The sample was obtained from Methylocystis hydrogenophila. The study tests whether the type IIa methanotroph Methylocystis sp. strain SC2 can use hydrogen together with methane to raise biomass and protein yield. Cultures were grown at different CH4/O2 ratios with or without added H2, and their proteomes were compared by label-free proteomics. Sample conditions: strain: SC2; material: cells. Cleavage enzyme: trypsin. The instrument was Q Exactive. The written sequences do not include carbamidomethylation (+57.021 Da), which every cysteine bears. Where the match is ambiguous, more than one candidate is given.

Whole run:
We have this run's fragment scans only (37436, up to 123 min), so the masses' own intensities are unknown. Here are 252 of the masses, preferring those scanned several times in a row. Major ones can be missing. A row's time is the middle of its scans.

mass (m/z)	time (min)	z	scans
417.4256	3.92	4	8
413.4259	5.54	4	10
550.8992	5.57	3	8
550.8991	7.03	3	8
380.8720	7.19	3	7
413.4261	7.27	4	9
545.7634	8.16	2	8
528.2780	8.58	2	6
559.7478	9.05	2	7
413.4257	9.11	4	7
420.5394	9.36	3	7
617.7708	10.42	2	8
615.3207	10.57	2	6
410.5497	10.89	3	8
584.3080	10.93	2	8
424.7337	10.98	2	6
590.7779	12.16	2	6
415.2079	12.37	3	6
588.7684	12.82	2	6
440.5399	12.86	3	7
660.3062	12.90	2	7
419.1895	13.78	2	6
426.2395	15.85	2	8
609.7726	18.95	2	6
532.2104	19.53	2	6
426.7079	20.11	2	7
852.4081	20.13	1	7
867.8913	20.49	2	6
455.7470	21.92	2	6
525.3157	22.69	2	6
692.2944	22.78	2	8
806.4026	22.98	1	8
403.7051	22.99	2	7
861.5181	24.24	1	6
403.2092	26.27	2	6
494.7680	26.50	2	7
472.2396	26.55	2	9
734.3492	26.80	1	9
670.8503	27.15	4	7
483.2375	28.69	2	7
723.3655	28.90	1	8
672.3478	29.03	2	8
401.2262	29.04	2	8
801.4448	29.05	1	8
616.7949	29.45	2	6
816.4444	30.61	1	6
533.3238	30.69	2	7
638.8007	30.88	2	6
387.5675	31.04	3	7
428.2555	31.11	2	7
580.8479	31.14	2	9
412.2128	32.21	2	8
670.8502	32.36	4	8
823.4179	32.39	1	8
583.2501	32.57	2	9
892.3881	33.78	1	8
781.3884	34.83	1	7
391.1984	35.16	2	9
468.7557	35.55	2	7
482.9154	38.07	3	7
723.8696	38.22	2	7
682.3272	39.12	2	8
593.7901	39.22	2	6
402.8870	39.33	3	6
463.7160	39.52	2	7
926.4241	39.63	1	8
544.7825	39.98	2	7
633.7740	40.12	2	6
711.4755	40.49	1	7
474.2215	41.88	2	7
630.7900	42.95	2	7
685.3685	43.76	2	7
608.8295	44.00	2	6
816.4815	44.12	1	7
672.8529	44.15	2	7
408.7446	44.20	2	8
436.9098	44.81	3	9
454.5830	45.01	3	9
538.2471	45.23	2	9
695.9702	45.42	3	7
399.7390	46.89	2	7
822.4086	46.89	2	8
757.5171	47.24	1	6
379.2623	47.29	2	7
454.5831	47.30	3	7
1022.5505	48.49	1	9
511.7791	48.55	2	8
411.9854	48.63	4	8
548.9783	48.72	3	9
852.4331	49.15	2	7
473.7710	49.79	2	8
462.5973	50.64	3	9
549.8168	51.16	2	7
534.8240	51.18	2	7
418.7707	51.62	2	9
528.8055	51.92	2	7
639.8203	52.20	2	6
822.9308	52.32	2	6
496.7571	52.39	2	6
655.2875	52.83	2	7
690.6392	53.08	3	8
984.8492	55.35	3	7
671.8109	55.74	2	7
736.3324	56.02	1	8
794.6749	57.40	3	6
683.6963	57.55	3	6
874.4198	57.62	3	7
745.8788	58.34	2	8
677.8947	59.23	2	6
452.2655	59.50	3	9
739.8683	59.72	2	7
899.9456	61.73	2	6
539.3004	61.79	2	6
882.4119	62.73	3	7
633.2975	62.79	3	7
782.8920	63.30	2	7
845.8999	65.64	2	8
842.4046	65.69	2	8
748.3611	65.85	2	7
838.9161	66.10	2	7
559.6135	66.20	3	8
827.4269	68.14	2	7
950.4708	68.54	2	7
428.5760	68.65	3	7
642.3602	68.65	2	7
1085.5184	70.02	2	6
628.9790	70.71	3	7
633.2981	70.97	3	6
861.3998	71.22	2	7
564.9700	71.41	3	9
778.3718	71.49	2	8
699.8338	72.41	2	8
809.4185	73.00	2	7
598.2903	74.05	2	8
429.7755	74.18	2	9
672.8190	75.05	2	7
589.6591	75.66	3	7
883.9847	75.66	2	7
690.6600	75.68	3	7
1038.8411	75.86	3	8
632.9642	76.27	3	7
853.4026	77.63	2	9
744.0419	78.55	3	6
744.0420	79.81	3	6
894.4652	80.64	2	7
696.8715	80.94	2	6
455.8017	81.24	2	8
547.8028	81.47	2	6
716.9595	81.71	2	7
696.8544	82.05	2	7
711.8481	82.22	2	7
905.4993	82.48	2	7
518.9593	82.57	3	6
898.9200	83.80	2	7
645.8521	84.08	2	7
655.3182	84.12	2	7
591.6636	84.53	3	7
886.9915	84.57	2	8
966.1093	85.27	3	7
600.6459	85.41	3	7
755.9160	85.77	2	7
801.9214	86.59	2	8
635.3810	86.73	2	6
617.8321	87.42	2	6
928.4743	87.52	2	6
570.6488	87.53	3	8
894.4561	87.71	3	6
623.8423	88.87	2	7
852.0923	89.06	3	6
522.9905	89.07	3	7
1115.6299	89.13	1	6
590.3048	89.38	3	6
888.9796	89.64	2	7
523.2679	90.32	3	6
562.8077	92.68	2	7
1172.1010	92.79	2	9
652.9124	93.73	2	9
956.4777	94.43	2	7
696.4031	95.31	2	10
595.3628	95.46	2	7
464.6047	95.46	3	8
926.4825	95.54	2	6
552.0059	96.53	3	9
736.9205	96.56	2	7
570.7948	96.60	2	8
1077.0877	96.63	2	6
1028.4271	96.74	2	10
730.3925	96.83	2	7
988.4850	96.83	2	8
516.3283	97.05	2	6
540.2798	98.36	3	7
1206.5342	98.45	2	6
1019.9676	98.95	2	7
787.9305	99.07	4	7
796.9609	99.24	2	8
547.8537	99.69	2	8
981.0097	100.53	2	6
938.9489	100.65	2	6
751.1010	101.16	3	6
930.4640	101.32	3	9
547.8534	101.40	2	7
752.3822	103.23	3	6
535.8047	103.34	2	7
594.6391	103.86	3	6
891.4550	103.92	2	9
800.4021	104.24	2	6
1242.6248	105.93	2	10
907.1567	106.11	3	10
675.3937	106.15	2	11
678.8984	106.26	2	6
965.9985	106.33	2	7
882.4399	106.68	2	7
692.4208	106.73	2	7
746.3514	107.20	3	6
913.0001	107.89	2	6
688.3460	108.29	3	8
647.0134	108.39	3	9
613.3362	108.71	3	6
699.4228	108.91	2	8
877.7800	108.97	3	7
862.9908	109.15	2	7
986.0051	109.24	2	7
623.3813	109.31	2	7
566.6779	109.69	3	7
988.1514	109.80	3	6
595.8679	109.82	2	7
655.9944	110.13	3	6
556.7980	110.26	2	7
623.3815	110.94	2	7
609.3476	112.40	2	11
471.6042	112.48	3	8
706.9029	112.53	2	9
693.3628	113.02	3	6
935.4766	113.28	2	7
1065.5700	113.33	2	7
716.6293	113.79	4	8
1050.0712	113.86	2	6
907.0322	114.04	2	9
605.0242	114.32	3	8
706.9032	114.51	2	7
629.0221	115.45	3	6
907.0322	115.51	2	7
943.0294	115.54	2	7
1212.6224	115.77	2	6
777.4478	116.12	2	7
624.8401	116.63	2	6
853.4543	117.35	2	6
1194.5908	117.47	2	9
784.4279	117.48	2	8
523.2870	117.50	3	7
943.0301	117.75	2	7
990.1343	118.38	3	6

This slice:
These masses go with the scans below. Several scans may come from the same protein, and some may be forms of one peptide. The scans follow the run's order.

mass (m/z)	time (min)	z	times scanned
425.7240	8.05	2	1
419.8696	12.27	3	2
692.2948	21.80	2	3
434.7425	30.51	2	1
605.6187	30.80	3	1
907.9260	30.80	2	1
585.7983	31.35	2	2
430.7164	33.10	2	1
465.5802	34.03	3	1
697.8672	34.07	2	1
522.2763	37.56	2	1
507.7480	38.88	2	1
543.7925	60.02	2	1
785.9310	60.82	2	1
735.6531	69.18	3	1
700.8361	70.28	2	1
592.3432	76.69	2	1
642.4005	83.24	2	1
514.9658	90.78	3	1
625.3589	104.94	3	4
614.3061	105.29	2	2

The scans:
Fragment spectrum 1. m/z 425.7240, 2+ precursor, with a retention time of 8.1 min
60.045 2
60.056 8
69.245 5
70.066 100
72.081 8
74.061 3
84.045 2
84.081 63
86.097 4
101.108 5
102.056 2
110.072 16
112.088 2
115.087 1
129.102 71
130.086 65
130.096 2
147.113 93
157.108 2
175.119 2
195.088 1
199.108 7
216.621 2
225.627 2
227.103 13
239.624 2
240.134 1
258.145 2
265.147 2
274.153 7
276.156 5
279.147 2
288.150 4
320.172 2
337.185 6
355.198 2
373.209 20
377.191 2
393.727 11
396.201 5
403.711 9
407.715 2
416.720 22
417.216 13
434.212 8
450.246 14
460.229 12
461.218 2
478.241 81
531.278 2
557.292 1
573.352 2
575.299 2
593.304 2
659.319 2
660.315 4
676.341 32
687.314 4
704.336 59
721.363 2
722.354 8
Annotated peaks: [(147.113, "y1"), (276.156, "y2"), (373.209, "y3"), (531.278, "y5"), (320.172, "b2"), (377.191, "b3"), (478.241, "b4"), (239.624, "b4 2+"), (575.299, "b5"), (288.150, "b5 2+"), (704.336, "b6"), (129.102, "y1-H2O"), (130.086, "y1-NH3"), (258.145, "y2-H2O"), (355.198, "y3-H2O"), (460.229, "b4-H2O"), (461.218, "b4-NH3"), (279.147, "b5-H2O 2+"), (687.314, "b6-NH3"), (450.246, "a4"), (676.341, "a6"), (416.720, "precursor-H2O 2+"), (417.216, "precursor-NH3 2+"), (199.108, "internal TP"), (227.103, "internal PE"), (70.066, "immonium P"), (74.061, "immonium T"), (84.045, "immonium E-H2O"), (84.081, "immonium K-NH3"), (101.108, "immonium K"), (102.056, "immonium E"), (112.088, "immonium R-NH3")]
Assignment: RYGTPEK
Posterior probability: 99%
From: Parvulin-like PPIase (LMG27198_21340, A0A9W6LS57, Methylocystis echinoides)

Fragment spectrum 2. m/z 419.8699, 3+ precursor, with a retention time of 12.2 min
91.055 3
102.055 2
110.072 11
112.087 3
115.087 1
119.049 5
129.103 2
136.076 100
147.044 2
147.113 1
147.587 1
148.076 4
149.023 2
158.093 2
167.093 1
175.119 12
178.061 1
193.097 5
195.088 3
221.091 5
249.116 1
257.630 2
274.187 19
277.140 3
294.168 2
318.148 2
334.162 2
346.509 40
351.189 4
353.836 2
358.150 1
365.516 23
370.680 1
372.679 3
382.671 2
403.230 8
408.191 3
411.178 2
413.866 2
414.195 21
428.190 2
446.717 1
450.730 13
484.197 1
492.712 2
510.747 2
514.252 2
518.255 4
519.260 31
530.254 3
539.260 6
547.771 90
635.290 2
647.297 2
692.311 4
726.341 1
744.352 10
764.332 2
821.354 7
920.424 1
Annotated peaks: none made
Assignment: no reliable match

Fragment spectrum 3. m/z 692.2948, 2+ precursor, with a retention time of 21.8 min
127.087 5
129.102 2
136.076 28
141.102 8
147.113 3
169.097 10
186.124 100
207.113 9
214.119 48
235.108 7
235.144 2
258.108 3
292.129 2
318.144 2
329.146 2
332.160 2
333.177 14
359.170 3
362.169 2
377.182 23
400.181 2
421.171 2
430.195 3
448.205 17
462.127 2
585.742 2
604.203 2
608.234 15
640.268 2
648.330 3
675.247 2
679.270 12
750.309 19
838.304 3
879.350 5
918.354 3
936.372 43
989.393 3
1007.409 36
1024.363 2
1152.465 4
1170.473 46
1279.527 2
Annotated peaks: none made
Assignment: none found

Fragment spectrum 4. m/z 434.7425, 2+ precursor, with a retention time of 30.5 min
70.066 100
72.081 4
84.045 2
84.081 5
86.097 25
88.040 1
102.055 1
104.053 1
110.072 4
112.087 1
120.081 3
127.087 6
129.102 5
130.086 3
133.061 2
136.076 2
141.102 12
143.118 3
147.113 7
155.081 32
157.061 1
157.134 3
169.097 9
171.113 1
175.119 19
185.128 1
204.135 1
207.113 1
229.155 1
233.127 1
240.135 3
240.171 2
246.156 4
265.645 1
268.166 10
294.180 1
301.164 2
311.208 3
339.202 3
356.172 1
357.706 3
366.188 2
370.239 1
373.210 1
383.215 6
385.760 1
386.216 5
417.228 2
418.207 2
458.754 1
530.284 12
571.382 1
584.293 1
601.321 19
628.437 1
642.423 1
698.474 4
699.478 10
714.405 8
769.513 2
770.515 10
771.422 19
Annotated peaks: [(175.119, "y1"), (383.215, "y3"), (530.284, "y4"), (265.645, "y4 2+"), (601.321, "y5"), (301.164, "y5 2+"), (714.405, "y6"), (357.706, "y6 2+"), (771.422, "y7"), (386.216, "y7 2+"), (155.081, "b2"), (268.166, "b3"), (339.202, "b4"), (366.188, "y3-NH3"), (584.293, "y5-NH3"), (127.087, "a2"), (240.171, "a3"), (311.208, "a4"), (143.118, "internal GI-CO"), (157.134, "internal IA-CO"), (171.113, "internal GI"), (185.128, "internal IA"), (356.172, "internal FAH"), (70.066, "immonium P"), (86.097, "immonium L/I"), (110.072, "immonium H"), (112.087, "immonium R-NH3"), (120.081, "immonium F")]
Assignment: PGIAFAHR
Posterior probability: 70%

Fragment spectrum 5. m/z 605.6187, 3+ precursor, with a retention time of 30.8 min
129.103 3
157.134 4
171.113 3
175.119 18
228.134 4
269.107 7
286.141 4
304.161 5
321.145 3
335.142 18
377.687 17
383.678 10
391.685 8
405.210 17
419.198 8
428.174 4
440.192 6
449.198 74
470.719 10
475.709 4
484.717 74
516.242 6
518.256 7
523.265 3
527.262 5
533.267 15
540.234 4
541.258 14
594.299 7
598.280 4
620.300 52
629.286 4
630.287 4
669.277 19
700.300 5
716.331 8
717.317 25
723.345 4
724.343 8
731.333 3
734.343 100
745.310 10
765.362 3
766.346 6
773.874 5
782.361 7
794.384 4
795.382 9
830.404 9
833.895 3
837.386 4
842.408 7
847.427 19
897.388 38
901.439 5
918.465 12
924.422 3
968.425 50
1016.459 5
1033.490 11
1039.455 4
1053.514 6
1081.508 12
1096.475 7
Annotated peaks: [(175.119, "y1"), (304.161, "y2"), (405.210, "y3"), (533.267, "y4"), (620.300, "y5"), (734.343, "y6"), (847.427, "y7"), (918.465, "y8"), (1033.490, "y9"), (773.874, "y13 2+"), (842.408, "y14 2+"), (269.107, "b2"), (540.234, "b4"), (669.277, "b5"), (335.142, "b5 2+"), (782.361, "b6"), (391.685, "b6 2+"), (897.388, "b7"), (449.198, "b7 2+"), (968.425, "b8"), (484.717, "b8 2+"), (1081.508, "b9"), (541.258, "b9 2+"), (598.280, "b10 2+"), (516.242, "y4-NH3"), (716.331, "y6-H2O"), (717.317, "y6-NH3"), (830.404, "y7-NH3"), (901.439, "y8-NH3"), (1016.459, "y9-NH3"), (765.362, "y13-NH3 2+"), (833.895, "y14-NH3 2+"), (440.192, "b7-H2O 2+"), (475.709, "b8-H2O 2+"), (1053.514, "a9"), (228.134, "internal LN")]
Assignment: MHRDEIDALNSQTER
Posterior probability: 99%
From: Carbonic anhydrase (EHO51_11995, A0A3G8MAP9, Methylocystis rosea)

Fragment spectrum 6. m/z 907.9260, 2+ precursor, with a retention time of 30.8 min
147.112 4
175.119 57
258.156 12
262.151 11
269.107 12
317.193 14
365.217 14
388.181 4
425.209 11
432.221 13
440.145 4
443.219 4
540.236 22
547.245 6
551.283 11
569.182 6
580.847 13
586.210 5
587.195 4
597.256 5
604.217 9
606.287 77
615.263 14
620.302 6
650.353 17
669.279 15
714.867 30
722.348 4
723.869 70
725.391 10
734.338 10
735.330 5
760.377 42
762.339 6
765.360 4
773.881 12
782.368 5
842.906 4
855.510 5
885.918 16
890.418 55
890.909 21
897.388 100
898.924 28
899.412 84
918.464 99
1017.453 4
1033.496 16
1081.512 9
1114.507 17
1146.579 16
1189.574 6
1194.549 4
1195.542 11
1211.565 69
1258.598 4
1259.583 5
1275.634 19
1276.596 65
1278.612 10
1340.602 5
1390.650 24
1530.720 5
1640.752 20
Same neutral mass as scan 5, in a different charge state and at about the same time. The peaks in common include scan 5's b7, b9, y1, y5, y6, y8, y9 and y13 2+.
Annotated peaks: [(175.119, "y1"), (620.302, "y5"), (734.338, "y6"), (918.464, "y8"), (1033.496, "y9"), (1146.579, "y10"), (1275.634, "y11"), (1390.650, "y12"), (773.881, "y13 2+"), (269.107, "b2"), (425.209, "b3"), (540.236, "b4"), (669.279, "b5"), (782.368, "b6"), (897.388, "b7"), (1081.512, "b9"), (1195.542, "b10"), (1640.752, "b14"), (388.181, "y3-NH3"), (1258.598, "y11-NH3"), (765.360, "y13-NH3 2+"), (898.924, "precursor-H2O 2+"), (899.412, "precursor-NH3 2+")]
Assignment: MHRDEIDALNSQTER
Posterior probability: 99%
From: Carbonic anhydrase (EHO51_11995, A0A3G8MAP9, Methylocystis rosea)
Likely co-fragmented peptide: GDTSNEPPENLNDDAAR, 2+, precursor 907.89. Ions: y3 317.193, y4 432.221, y5 547.245, y11 1211.565

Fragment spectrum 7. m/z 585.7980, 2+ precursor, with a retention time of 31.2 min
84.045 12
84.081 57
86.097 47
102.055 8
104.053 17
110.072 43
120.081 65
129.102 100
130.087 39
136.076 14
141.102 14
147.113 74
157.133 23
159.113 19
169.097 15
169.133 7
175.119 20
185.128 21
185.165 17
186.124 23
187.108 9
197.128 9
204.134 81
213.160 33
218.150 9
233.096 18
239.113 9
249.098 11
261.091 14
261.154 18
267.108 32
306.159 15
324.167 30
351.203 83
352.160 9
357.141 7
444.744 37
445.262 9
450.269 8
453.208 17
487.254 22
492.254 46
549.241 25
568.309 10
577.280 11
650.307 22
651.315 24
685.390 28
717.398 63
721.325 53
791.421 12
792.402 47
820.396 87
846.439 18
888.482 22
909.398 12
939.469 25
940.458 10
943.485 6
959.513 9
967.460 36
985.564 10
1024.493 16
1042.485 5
Annotated peaks: [(147.113, "y1"), (204.134, "y2"), (351.203, "y3"), (450.269, "y4"), (261.154, "y5 2+"), (549.241, "b5"), (721.325, "b7"), (820.396, "b8"), (967.460, "b9"), (1024.493, "b10"), (129.102, "y1-H2O"), (130.087, "y1-NH3"), (186.124, "y2-H2O"), (187.108, "y2-NH3"), (352.160, "b7-H2O 2+"), (792.402, "a8"), (939.469, "a9"), (577.280, "precursor-NH3 2+"), (84.081, "immonium K-NH3"), (120.081, "immonium F"), (136.076, "immonium Y")]
Assignment: RYGGDTAVFGK
Posterior probability: 99%
From: Formylmethanofuran dehydrogenase subunit C (F7D13_14975, A0ABX6EMK8, Methylocystis rosea)

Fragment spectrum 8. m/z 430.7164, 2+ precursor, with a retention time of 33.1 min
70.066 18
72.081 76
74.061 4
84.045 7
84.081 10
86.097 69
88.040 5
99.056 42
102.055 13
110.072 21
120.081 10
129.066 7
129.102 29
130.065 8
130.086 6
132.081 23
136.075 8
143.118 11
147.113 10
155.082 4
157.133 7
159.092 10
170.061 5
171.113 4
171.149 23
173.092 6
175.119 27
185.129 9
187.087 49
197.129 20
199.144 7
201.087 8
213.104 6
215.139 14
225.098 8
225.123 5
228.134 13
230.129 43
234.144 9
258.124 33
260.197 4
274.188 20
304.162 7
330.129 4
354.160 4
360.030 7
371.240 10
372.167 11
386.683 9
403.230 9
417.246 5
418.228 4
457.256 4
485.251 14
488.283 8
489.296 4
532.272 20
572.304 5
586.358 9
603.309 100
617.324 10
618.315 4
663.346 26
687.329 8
Annotated peaks: [(175.119, "y1"), (274.188, "y2"), (403.230, "y3"), (532.272, "y4"), (603.309, "y5"), (258.124, "b2"), (386.683, "y6-NH3 2+"), (230.129, "a2"), (330.129, "internal AEE"), (72.081, "immonium V"), (84.045, "immonium E-H2O"), (102.055, "immonium E"), (159.092, "immonium W")]
Assignment: AWAEEVR
Posterior probability: 95%
From: Carbonic anhydrase (EHO51_11995, A0A3G8MAP9, Methylocystis rosea)

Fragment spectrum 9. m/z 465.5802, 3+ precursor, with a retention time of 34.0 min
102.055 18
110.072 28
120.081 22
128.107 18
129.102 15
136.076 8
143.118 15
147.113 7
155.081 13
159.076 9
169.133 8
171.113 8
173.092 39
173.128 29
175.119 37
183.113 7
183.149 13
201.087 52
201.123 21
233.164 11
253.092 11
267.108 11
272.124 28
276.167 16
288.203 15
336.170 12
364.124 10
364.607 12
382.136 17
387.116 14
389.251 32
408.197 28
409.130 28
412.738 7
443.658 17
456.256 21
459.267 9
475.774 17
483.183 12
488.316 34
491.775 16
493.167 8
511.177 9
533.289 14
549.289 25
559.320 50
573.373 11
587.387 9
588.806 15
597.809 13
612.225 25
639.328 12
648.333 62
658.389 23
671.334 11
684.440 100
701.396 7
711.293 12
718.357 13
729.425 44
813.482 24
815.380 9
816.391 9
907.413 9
Annotated peaks: [(175.119, "y1"), (276.167, "y2"), (389.251, "y3"), (488.316, "y4"), (587.387, "y5"), (684.440, "y6"), (813.482, "y7"), (475.774, "y8 2+"), (533.289, "y9 2+"), (597.809, "y10 2+"), (648.333, "y11 2+"), (201.123, "b2"), (711.293, "b6"), (907.413, "b8"), (588.806, "y10-H2O 2+"), (639.328, "y11-H2O 2+"), (183.113, "b2-H2O"), (173.128, "a2"), (364.124, "internal EDH-H2O"), (382.136, "internal EDH"), (483.183, "internal TEDH"), (511.177, "internal EDHE"), (102.055, "immonium E"), (110.072, "immonium H")]
Assignment: VTEDHEPVVITR
Posterior probability: 99%
From: Antitoxin (EHO51_10455, A0A3G8M5H6, Methylocystis rosea)

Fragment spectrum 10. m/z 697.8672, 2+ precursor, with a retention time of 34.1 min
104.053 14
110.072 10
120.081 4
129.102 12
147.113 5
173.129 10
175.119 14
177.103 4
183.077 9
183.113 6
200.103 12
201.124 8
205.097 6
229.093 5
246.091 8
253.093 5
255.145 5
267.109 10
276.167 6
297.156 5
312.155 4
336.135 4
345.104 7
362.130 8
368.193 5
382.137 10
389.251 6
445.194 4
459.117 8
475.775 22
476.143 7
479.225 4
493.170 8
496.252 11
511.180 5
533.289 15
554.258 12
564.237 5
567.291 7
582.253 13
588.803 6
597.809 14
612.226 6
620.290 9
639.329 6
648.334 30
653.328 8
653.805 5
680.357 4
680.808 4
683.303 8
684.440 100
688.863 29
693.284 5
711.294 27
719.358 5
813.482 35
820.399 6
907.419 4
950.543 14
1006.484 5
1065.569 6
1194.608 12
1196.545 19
Same neutral mass as scan 9, at another charge and at about the same time. The peaks in common include that scan's y2, y3, y6, y7, y8 2+, y9 2+, y10 2+ and y11 2+.
Annotated peaks: [(175.119, "y1"), (276.167, "y2"), (389.251, "y3"), (684.440, "y6"), (813.482, "y7"), (950.543, "y8"), (475.775, "y8 2+"), (1065.569, "y9"), (533.289, "y9 2+"), (1194.608, "y10"), (597.809, "y10 2+"), (648.334, "y11 2+"), (201.124, "b2"), (445.194, "b4"), (582.253, "b5"), (711.294, "b6"), (907.419, "b8"), (1006.484, "b9"), (588.803, "y10-H2O 2+"), (639.329, "y11-H2O 2+"), (183.113, "b2-H2O"), (312.155, "b3-H2O"), (564.237, "b5-H2O"), (693.284, "b6-H2O"), (173.129, "a2"), (554.258, "a5"), (683.303, "a6"), (688.863, "precursor-H2O 2+"), (253.093, "internal DH"), (267.109, "internal HE"), (382.137, "internal EDH"), (511.180, "internal EDHE"), (110.072, "immonium H")]
Assignment: VTEDHEPVVITR
Posterior probability: 99%
From: Antitoxin (EHO51_10455, A0A3G8M5H6, Methylocystis rosea)

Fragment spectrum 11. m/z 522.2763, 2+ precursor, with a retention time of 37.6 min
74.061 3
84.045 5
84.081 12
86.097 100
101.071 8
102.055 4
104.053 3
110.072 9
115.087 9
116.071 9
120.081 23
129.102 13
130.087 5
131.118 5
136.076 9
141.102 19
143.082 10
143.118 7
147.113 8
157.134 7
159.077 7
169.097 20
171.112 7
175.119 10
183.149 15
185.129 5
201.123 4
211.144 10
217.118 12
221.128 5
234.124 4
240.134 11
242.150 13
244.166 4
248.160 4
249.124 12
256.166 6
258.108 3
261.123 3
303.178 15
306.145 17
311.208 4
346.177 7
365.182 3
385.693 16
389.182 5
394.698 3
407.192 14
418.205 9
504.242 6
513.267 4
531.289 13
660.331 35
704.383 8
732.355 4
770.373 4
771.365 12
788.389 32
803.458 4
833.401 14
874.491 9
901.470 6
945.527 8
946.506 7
Annotated peaks: [(175.119, "y1"), (303.178, "y3"), (418.205, "y4"), (531.289, "y5"), (660.331, "y6"), (788.389, "y7"), (394.698, "y7 2+"), (901.470, "y8"), (143.082, "b2"), (256.166, "b3"), (513.267, "b5"), (770.373, "y7-H2O"), (771.365, "y7-NH3"), (385.693, "y7-H2O 2+"), (115.087, "a2"), (157.134, "internal AI-CO"), (185.129, "internal AI"), (242.150, "internal IQ"), (258.108, "internal QE"), (84.045, "immonium E-H2O"), (86.097, "immonium L/I"), (101.071, "immonium Q"), (102.055, "immonium E")]
Assignment: AAIQELDAGR
Posterior probability: 99%
From: Antitoxin (EHO51_10455, A0A3G8M5H6, Methylocystis rosea)

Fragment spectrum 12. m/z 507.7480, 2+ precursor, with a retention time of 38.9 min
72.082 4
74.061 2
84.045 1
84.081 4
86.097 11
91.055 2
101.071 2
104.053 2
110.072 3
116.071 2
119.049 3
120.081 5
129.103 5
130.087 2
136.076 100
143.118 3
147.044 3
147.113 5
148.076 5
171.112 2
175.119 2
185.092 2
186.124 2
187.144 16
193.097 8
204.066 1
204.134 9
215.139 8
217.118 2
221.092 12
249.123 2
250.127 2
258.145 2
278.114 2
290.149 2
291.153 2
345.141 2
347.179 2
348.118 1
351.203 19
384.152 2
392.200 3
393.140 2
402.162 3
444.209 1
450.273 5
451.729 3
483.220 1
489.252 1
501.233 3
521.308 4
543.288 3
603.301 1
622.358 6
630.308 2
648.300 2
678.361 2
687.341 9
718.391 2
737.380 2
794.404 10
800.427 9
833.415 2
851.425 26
Compared with scan 7, the neutral mass is about 156.10 Da lighter. Recurring here: scan 7's y1, y2, y3 and y4. Moved by the same mass: scan 7's b5 to 393.140 (b4 here).
Annotated peaks: [(147.113, "y1"), (204.134, "y2"), (351.203, "y3"), (450.273, "y4"), (521.308, "y5"), (622.358, "y6"), (737.380, "y7"), (794.404, "y8"), (851.425, "y9"), (221.092, "b2"), (278.114, "b3"), (393.140, "b4"), (129.103, "y1-H2O"), (130.087, "y1-NH3"), (186.124, "y2-H2O"), (833.415, "y9-H2O"), (193.097, "a2"), (143.118, "internal AV-CO"), (171.112, "internal AV"), (345.141, "internal GDTA"), (72.082, "immonium V"), (74.061, "immonium T"), (84.081, "immonium K-NH3"), (120.081, "immonium F"), (136.076, "immonium Y")]
Assignment: YGGDTAVFGK
Posterior probability: 99%
From: Formylmethanofuran dehydrogenase subunit C (F7D13_14975, A0ABX6EMK8, Methylocystis rosea)

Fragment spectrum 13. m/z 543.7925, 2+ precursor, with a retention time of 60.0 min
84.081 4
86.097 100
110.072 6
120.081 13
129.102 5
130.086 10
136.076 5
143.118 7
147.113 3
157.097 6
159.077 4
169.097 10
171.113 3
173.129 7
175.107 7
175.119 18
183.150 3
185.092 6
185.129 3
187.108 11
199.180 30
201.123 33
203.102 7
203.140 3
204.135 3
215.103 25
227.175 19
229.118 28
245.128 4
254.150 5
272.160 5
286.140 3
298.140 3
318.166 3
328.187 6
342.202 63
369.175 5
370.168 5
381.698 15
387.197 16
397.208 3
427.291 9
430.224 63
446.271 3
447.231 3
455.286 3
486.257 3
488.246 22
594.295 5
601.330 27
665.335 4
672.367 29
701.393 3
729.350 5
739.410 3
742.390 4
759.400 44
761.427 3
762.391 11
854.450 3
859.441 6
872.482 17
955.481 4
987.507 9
Annotated peaks: [(175.119, "y1"), (387.197, "y3"), (488.246, "y4"), (601.330, "y5"), (672.367, "y6"), (759.400, "y7"), (872.482, "y8"), (987.507, "y9"), (215.103, "b2"), (328.187, "b3"), (486.257, "b5"), (370.168, "y3-NH3"), (397.208, "b4-H2O"), (187.108, "a2"), (159.077, "internal SA"), (173.129, "internal LS-CO"), (185.129, "internal AL"), (201.123, "internal LS"), (229.118, "internal DL"), (254.150, "internal LSA-H2O"), (272.160, "internal LSA"), (86.097, "immonium L/I")]
Assignment: VDLSALTPDR
Posterior probability: 99%
From: Formylmethanofuran dehydrogenase subunit C (F7D13_14975, A0ABX6EMK8, Methylocystis rosea)

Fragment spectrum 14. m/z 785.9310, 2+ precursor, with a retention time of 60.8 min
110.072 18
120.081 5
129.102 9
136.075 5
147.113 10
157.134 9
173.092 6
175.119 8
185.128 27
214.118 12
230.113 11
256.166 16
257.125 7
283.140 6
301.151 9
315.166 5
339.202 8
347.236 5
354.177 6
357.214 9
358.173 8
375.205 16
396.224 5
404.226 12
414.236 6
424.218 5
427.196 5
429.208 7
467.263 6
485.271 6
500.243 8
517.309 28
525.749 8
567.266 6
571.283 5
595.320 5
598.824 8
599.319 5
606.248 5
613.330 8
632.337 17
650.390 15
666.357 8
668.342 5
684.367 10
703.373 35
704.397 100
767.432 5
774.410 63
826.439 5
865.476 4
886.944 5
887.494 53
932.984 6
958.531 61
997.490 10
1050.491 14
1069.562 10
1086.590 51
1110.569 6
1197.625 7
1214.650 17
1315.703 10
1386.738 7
Annotated peaks: [(175.119, "y1"), (404.226, "y4"), (517.309, "y5"), (632.337, "y6"), (703.373, "y7"), (774.410, "y8"), (887.494, "y9"), (958.531, "y10"), (1086.590, "y11"), (1214.650, "y12"), (1315.703, "y13"), (1386.738, "y14"), (185.128, "b2"), (256.166, "b3"), (357.214, "b4"), (485.271, "b5"), (613.330, "b6"), (684.367, "b7"), (1069.562, "y11-NH3"), (1197.625, "y12-NH3"), (598.824, "y12-H2O 2+"), (599.319, "y12-NH3 2+"), (339.202, "b4-H2O"), (467.263, "b5-H2O"), (595.320, "b6-H2O"), (666.357, "b7-H2O"), (157.134, "a2"), (173.092, "internal AT"), (230.113, "internal TQ"), (257.125, "internal QQ"), (283.140, "internal ATQ-H2O"), (301.151, "internal ATQ"), (358.173, "internal TQQ"), (429.208, "internal ATQQ")]
Assignment: IAATQQALAADLGTAR
Posterior probability: 99%
From: Crp/Fnr family transcriptional regulator (EHO51_14225, A0A3G8M9K5, Methylocystis rosea)

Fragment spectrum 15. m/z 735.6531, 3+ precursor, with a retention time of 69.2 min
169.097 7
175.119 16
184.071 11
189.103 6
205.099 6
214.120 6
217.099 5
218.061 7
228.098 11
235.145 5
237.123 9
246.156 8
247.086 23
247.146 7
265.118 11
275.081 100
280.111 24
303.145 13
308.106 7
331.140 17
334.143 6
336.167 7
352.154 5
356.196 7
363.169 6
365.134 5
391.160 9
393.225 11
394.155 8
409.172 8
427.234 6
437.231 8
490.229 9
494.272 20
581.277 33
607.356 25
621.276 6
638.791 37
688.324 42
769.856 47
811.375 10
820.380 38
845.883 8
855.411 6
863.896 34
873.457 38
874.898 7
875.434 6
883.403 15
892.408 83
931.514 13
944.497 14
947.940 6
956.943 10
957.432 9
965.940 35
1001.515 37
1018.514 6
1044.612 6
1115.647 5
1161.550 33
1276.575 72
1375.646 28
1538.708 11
Annotated peaks: [(175.119, "y1"), (246.156, "y2"), (393.225, "y3"), (494.272, "y4"), (607.356, "y5"), (873.457, "y7"), (437.231, "y7 2+"), (944.497, "y8"), (1001.515, "y9"), (1161.550, "y10"), (581.277, "y10 2+"), (1276.575, "y11"), (638.791, "y11 2+"), (1375.646, "y12"), (688.324, "y12 2+"), (1538.708, "y13"), (769.856, "y13 2+"), (820.380, "y14 2+"), (863.896, "y15 2+"), (892.408, "y16 2+"), (965.940, "y17 2+"), (275.081, "b3"), (811.375, "y14-H2O 2+"), (883.403, "y16-H2O 2+"), (956.943, "y17-H2O 2+"), (957.432, "y17-NH3 2+"), (247.086, "a3"), (205.099, "internal FG"), (218.061, "internal GC"), (237.123, "internal TY-CO"), (265.118, "internal TY"), (280.111, "internal CF-CO"), (308.106, "internal CF"), (409.172, "internal GSTY")]
Assignment: GGCFGSTYVDCGAHELTFAR
Posterior probability: 99%
From: Formylmethanofuran dehydrogenase subunit C (F7D13_14975, A0ABX6EMK8, Methylocystis rosea)

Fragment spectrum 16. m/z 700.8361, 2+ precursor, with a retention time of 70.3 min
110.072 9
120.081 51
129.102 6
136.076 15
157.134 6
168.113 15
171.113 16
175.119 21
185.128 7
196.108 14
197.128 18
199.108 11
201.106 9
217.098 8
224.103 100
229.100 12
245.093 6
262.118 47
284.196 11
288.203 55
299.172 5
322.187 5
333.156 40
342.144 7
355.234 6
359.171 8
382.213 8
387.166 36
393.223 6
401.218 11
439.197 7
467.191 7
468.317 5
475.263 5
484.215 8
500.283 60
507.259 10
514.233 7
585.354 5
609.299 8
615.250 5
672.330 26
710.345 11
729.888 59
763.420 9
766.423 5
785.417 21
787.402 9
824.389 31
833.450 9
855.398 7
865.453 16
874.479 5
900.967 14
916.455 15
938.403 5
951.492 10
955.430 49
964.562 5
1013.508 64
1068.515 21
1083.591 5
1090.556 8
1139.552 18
Annotated peaks: [(175.119, "y1"), (322.187, "y2"), (710.345, "y6"), (824.389, "y7"), (955.430, "y8"), (1068.515, "y9"), (1139.552, "y10"), (262.118, "b2"), (333.156, "b3"), (938.403, "y8-NH3"), (245.093, "b2-NH3"), (299.172, "internal NAL"), (120.081, "immonium F")]
Assignment: FNALMNASE(me)SFR
Posterior probability: 85%
From: Crp/Fnr family transcriptional regulator (EHO51_14225, A0A3G8M9K5, Methylocystis rosea)

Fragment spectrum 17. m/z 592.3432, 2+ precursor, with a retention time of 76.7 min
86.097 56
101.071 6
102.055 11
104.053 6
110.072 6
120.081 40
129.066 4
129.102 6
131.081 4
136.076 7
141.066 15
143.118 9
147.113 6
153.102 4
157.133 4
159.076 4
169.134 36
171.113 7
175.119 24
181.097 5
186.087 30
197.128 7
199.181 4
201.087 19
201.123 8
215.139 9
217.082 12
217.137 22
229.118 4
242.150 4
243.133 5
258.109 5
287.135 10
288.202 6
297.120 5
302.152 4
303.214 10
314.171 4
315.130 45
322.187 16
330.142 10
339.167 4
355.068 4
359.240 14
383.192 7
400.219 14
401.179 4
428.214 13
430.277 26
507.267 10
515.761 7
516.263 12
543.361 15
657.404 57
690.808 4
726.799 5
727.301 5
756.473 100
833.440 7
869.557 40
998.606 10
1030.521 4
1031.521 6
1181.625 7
Annotated peaks: [(175.119, "y1"), (288.202, "y2"), (359.240, "y3"), (430.277, "y4"), (543.361, "y5"), (657.404, "y6"), (756.473, "y7"), (869.557, "y8"), (998.606, "y9"), (186.087, "b3"), (315.130, "b4"), (428.214, "b5"), (297.120, "b4-H2O"), (287.135, "a4"), (400.219, "a5"), (101.071, "internal GA-CO"), (129.066, "internal GA"), (201.087, "internal AE"), (215.139, "internal EI-CO"), (243.133, "internal EI"), (258.109, "internal GAE"), (314.171, "internal AEI"), (86.097, "immonium L/I"), (102.055, "immonium E")]
Assignment: GGAEIVNLAALR
Posterior probability: 99%
From: Crp/Fnr family transcriptional regulator (EHO51_14225, A0A3G8M9K5, Methylocystis rosea)

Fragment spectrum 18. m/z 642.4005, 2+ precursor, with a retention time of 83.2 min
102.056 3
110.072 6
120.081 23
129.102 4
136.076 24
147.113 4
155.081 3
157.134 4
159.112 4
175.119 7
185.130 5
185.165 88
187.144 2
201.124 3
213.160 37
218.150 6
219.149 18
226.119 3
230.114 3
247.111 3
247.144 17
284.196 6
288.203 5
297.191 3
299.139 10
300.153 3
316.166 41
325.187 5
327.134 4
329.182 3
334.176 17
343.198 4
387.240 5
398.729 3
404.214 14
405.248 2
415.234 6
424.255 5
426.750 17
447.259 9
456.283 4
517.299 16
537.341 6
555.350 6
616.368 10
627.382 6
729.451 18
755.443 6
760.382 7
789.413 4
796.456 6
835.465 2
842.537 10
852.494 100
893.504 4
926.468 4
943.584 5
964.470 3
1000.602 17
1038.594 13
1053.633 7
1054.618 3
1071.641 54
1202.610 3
Annotated peaks: [(147.113, "y1"), (218.150, "y2"), (404.214, "y4"), (517.299, "y5"), (616.368, "y6"), (729.451, "y7"), (842.537, "y8"), (943.584, "y9"), (1000.602, "y10"), (1071.641, "y11"), (213.160, "b2"), (284.196, "b3"), (555.350, "b6"), (129.102, "y1-H2O"), (201.124, "y2-NH3"), (329.182, "y3-H2O"), (1053.633, "y11-H2O"), (1054.618, "y11-NH3"), (424.255, "b5-H2O"), (537.341, "b6-H2O"), (185.165, "a2"), (157.134, "internal IA-CO"), (185.130, "internal IA"), (230.114, "internal AGT"), (300.153, "internal LGE"), (343.198, "internal IAGT"), (102.056, "immonium E")]
Assignment: VIAGTILVLGEAK
Posterior probability: 99%
From: Formylmethanofuran dehydrogenase subunit C (F7D13_14975, A0ABX6EMK8, Methylocystis rosea)

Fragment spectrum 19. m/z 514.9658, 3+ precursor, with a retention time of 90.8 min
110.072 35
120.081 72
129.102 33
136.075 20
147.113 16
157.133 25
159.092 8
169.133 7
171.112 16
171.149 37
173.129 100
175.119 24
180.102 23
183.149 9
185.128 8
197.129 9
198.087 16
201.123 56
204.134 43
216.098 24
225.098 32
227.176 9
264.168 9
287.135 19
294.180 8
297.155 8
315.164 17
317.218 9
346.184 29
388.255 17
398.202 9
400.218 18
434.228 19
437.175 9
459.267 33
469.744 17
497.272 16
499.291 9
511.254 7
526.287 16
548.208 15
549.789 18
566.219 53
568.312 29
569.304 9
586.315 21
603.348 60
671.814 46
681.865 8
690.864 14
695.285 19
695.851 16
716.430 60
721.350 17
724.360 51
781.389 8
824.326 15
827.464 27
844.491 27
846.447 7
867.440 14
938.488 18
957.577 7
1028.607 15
Annotated peaks: [(147.113, "y1"), (204.134, "y2"), (317.218, "y3"), (388.255, "y4"), (603.348, "y6"), (716.430, "y7"), (844.491, "y8"), (957.577, "y9"), (1028.607, "y10"), (201.123, "b2"), (315.164, "b3"), (586.315, "b6"), (827.464, "b8"), (129.102, "y1-H2O"), (499.291, "y5-NH3"), (297.155, "b3-H2O"), (398.202, "b4-H2O"), (497.272, "b5-H2O"), (568.312, "b6-H2O"), (173.129, "a2"), (287.135, "internal SQA"), (400.218, "internal LSQA")]
Assignment: SLNTVAIQLSQAIGK
Posterior probability: 99%
From: PBP1A family penicillin-binding protein (EHO51_01370, A0A3G8M1D8, Methylocystis rosea)

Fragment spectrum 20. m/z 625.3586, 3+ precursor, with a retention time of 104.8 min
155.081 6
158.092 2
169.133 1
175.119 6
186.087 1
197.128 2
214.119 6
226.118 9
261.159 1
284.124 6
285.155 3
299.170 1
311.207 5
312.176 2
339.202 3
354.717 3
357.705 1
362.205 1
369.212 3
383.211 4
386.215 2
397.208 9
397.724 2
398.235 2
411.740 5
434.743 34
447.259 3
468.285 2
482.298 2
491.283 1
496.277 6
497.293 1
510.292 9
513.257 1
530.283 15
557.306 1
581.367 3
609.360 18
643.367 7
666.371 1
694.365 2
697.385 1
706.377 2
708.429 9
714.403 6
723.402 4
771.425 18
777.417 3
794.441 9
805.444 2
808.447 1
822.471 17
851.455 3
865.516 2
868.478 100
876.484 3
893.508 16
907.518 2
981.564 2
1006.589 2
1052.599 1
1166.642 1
Annotated peaks: [(175.119, "y1"), (312.176, "y2"), (383.211, "y3"), (530.283, "y4"), (643.367, "y5"), (714.403, "y6"), (357.705, "y6 2+"), (771.425, "y7"), (386.215, "y7 2+"), (868.478, "y8"), (434.743, "y8 2+"), (981.564, "y9"), (491.283, "y9 2+"), (1052.599, "y10"), (1166.642, "y11"), (197.128, "b2"), (496.277, "b5"), (609.360, "b6"), (708.429, "b7"), (822.471, "b8"), (893.508, "b9"), (1006.589, "b10"), (158.092, "y1-NH3"), (513.257, "y4-NH3"), (851.455, "y8-NH3"), (805.444, "b8-NH3"), (876.484, "b9-NH3"), (169.133, "a2"), (468.285, "a5"), (581.367, "a6"), (865.516, "a9"), (155.081, "internal PG"), (186.087, "internal NA"), (214.119, "internal VN"), (226.118, "internal PGA"), (261.159, "internal IF"), (284.124, "internal PAD"), (285.155, "internal VNA"), (299.170, "internal NAL"), (339.202, "internal ALPG"), (397.208, "internal PADI"), (510.292, "internal PADII"), (557.306, "internal PGAIFA")]
Assignment: VPADIIVNALPGAIFAHR
Posterior probability: 95%
Could also be: PVADIIVNALPGAIFAHR (confidence 5%)
The order of two neighbouring residues is in doubt.
From: Carbonic anhydrase (EHO51_11995, A0A3G8MAP9, Methylocystis rosea)

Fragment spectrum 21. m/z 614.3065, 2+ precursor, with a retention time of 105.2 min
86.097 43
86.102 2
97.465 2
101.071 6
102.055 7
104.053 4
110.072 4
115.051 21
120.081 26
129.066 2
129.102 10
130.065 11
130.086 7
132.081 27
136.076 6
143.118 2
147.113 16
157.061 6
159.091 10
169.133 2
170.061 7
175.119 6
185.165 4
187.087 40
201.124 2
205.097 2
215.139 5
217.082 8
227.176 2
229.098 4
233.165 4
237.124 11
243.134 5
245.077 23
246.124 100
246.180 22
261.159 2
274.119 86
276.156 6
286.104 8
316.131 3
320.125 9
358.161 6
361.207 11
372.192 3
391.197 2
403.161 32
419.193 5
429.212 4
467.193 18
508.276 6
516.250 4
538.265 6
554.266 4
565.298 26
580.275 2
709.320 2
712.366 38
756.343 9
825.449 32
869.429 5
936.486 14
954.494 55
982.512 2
Annotated peaks: [(147.113, "y1"), (246.180, "y2"), (361.207, "y3"), (508.276, "y4"), (565.298, "y5"), (712.366, "y6"), (825.449, "y7"), (954.494, "y8"), (274.119, "b2"), (403.161, "b3"), (516.250, "b4"), (129.102, "y1-H2O"), (130.086, "y1-NH3"), (936.486, "y8-H2O"), (246.124, "a2"), (205.097, "internal FG"), (215.139, "internal EL-CO"), (233.165, "internal LF-CO"), (243.134, "internal EL"), (261.159, "internal LF"), (316.131, "internal WE"), (320.125, "internal GFD"), (419.193, "internal GFDV"), (429.212, "internal WEL"), (467.193, "internal FGFD"), (86.097, "immonium L/I"), (102.055, "immonium E"), (120.081, "immonium F"), (159.091, "immonium W")]
Assignment: SWELFGFDVK
Posterior probability: 99%
From: Pseudouridine synthase (LMG27198_14930, A0A9W6GT18, Methylocystis echinoides)

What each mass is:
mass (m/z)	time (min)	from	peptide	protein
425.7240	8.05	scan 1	RYGTPEK	Parvulin-like PPIase (A0A9W6LS57)
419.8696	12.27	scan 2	no label	-
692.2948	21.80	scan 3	no label	-
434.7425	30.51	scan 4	PGIAFAHR (uncertain)	-
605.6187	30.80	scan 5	MHRDEIDALNSQTER	Carbonic anhydrase (A0A3G8MAP9)
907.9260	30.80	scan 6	MHRDEIDALNSQTER	Carbonic anhydrase (A0A3G8MAP9)
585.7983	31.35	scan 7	RYGGDTAVFGK	Formylmethanofuran dehydrogenase subunit C (A0ABX6EMK8)
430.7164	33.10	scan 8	AWAEEVR	Carbonic anhydrase (A0A3G8MAP9)
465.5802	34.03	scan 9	VTEDHEPVVITR	Antitoxin (A0A3G8M5H6)
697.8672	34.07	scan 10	VTEDHEPVVITR	Antitoxin (A0A3G8M5H6)
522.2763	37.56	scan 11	AAIQELDAGR	Antitoxin (A0A3G8M5H6)
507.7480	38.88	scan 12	YGGDTAVFGK	Formylmethanofuran dehydrogenase subunit C (A0ABX6EMK8)
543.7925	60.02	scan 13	VDLSALTPDR	Formylmethanofuran dehydrogenase subunit C (A0ABX6EMK8)
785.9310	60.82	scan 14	IAATQQALAADLGTAR	Crp/Fnr family transcriptional regulator (A0A3G8M9K5)
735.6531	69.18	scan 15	GGCFGSTYVDCGAHELTFAR	Formylmethanofuran dehydrogenase subunit C (A0ABX6EMK8)
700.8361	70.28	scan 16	FNALMNASE(me)SFR	Crp/Fnr family transcriptional regulator (A0A3G8M9K5)
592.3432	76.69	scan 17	GGAEIVNLAALR	Crp/Fnr family transcriptional regulator (A0A3G8M9K5)
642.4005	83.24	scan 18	VIAGTILVLGEAK	Formylmethanofuran dehydrogenase subunit C (A0ABX6EMK8)
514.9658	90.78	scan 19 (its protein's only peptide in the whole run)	SLNTVAIQLSQAIGK	PBP1A family penicillin-binding protein (A0A3G8M1D8) (rests on one peptide)
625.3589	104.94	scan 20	VPADIIVNALPGAIFAHR	Carbonic anhydrase (A0A3G8MAP9)
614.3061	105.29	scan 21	SWELFGFDVK	Pseudouridine synthase (A0A9W6GT18)

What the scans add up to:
- Scans 5, 6, 8 and 20: 3 peptides of Carbonic anhydrase (EHO51_11995, A0A3G8MAP9, Methylocystis rosea). These scans cover residues 13-19, 47-64 and 131-145 of its 215 residues.
- Scans 7, 12, 13, 15 and 18: 5 peptides of Formylmethanofuran dehydrogenase subunit C (F7D13_14975, A0ABX6EMK8, Methylocystis rosea). These scans cover residues 16-25, 181-193, 210-229 and 252-262 of its 269 residues.
- Scans 9, 10 and 11: 2 peptides of Antitoxin (EHO51_10455, A0A3G8M5H6, Methylocystis rosea). These scans cover residues 20-31 and 67-76 of its 84 residues.
- Scans 14, 16 and 17: 3 peptides of Crp/Fnr family transcriptional regulator (EHO51_14225, A0A3G8M9K5, Methylocystis rosea). These scans cover residues 119-130, 174-189 and 210-221 of its 229 residues.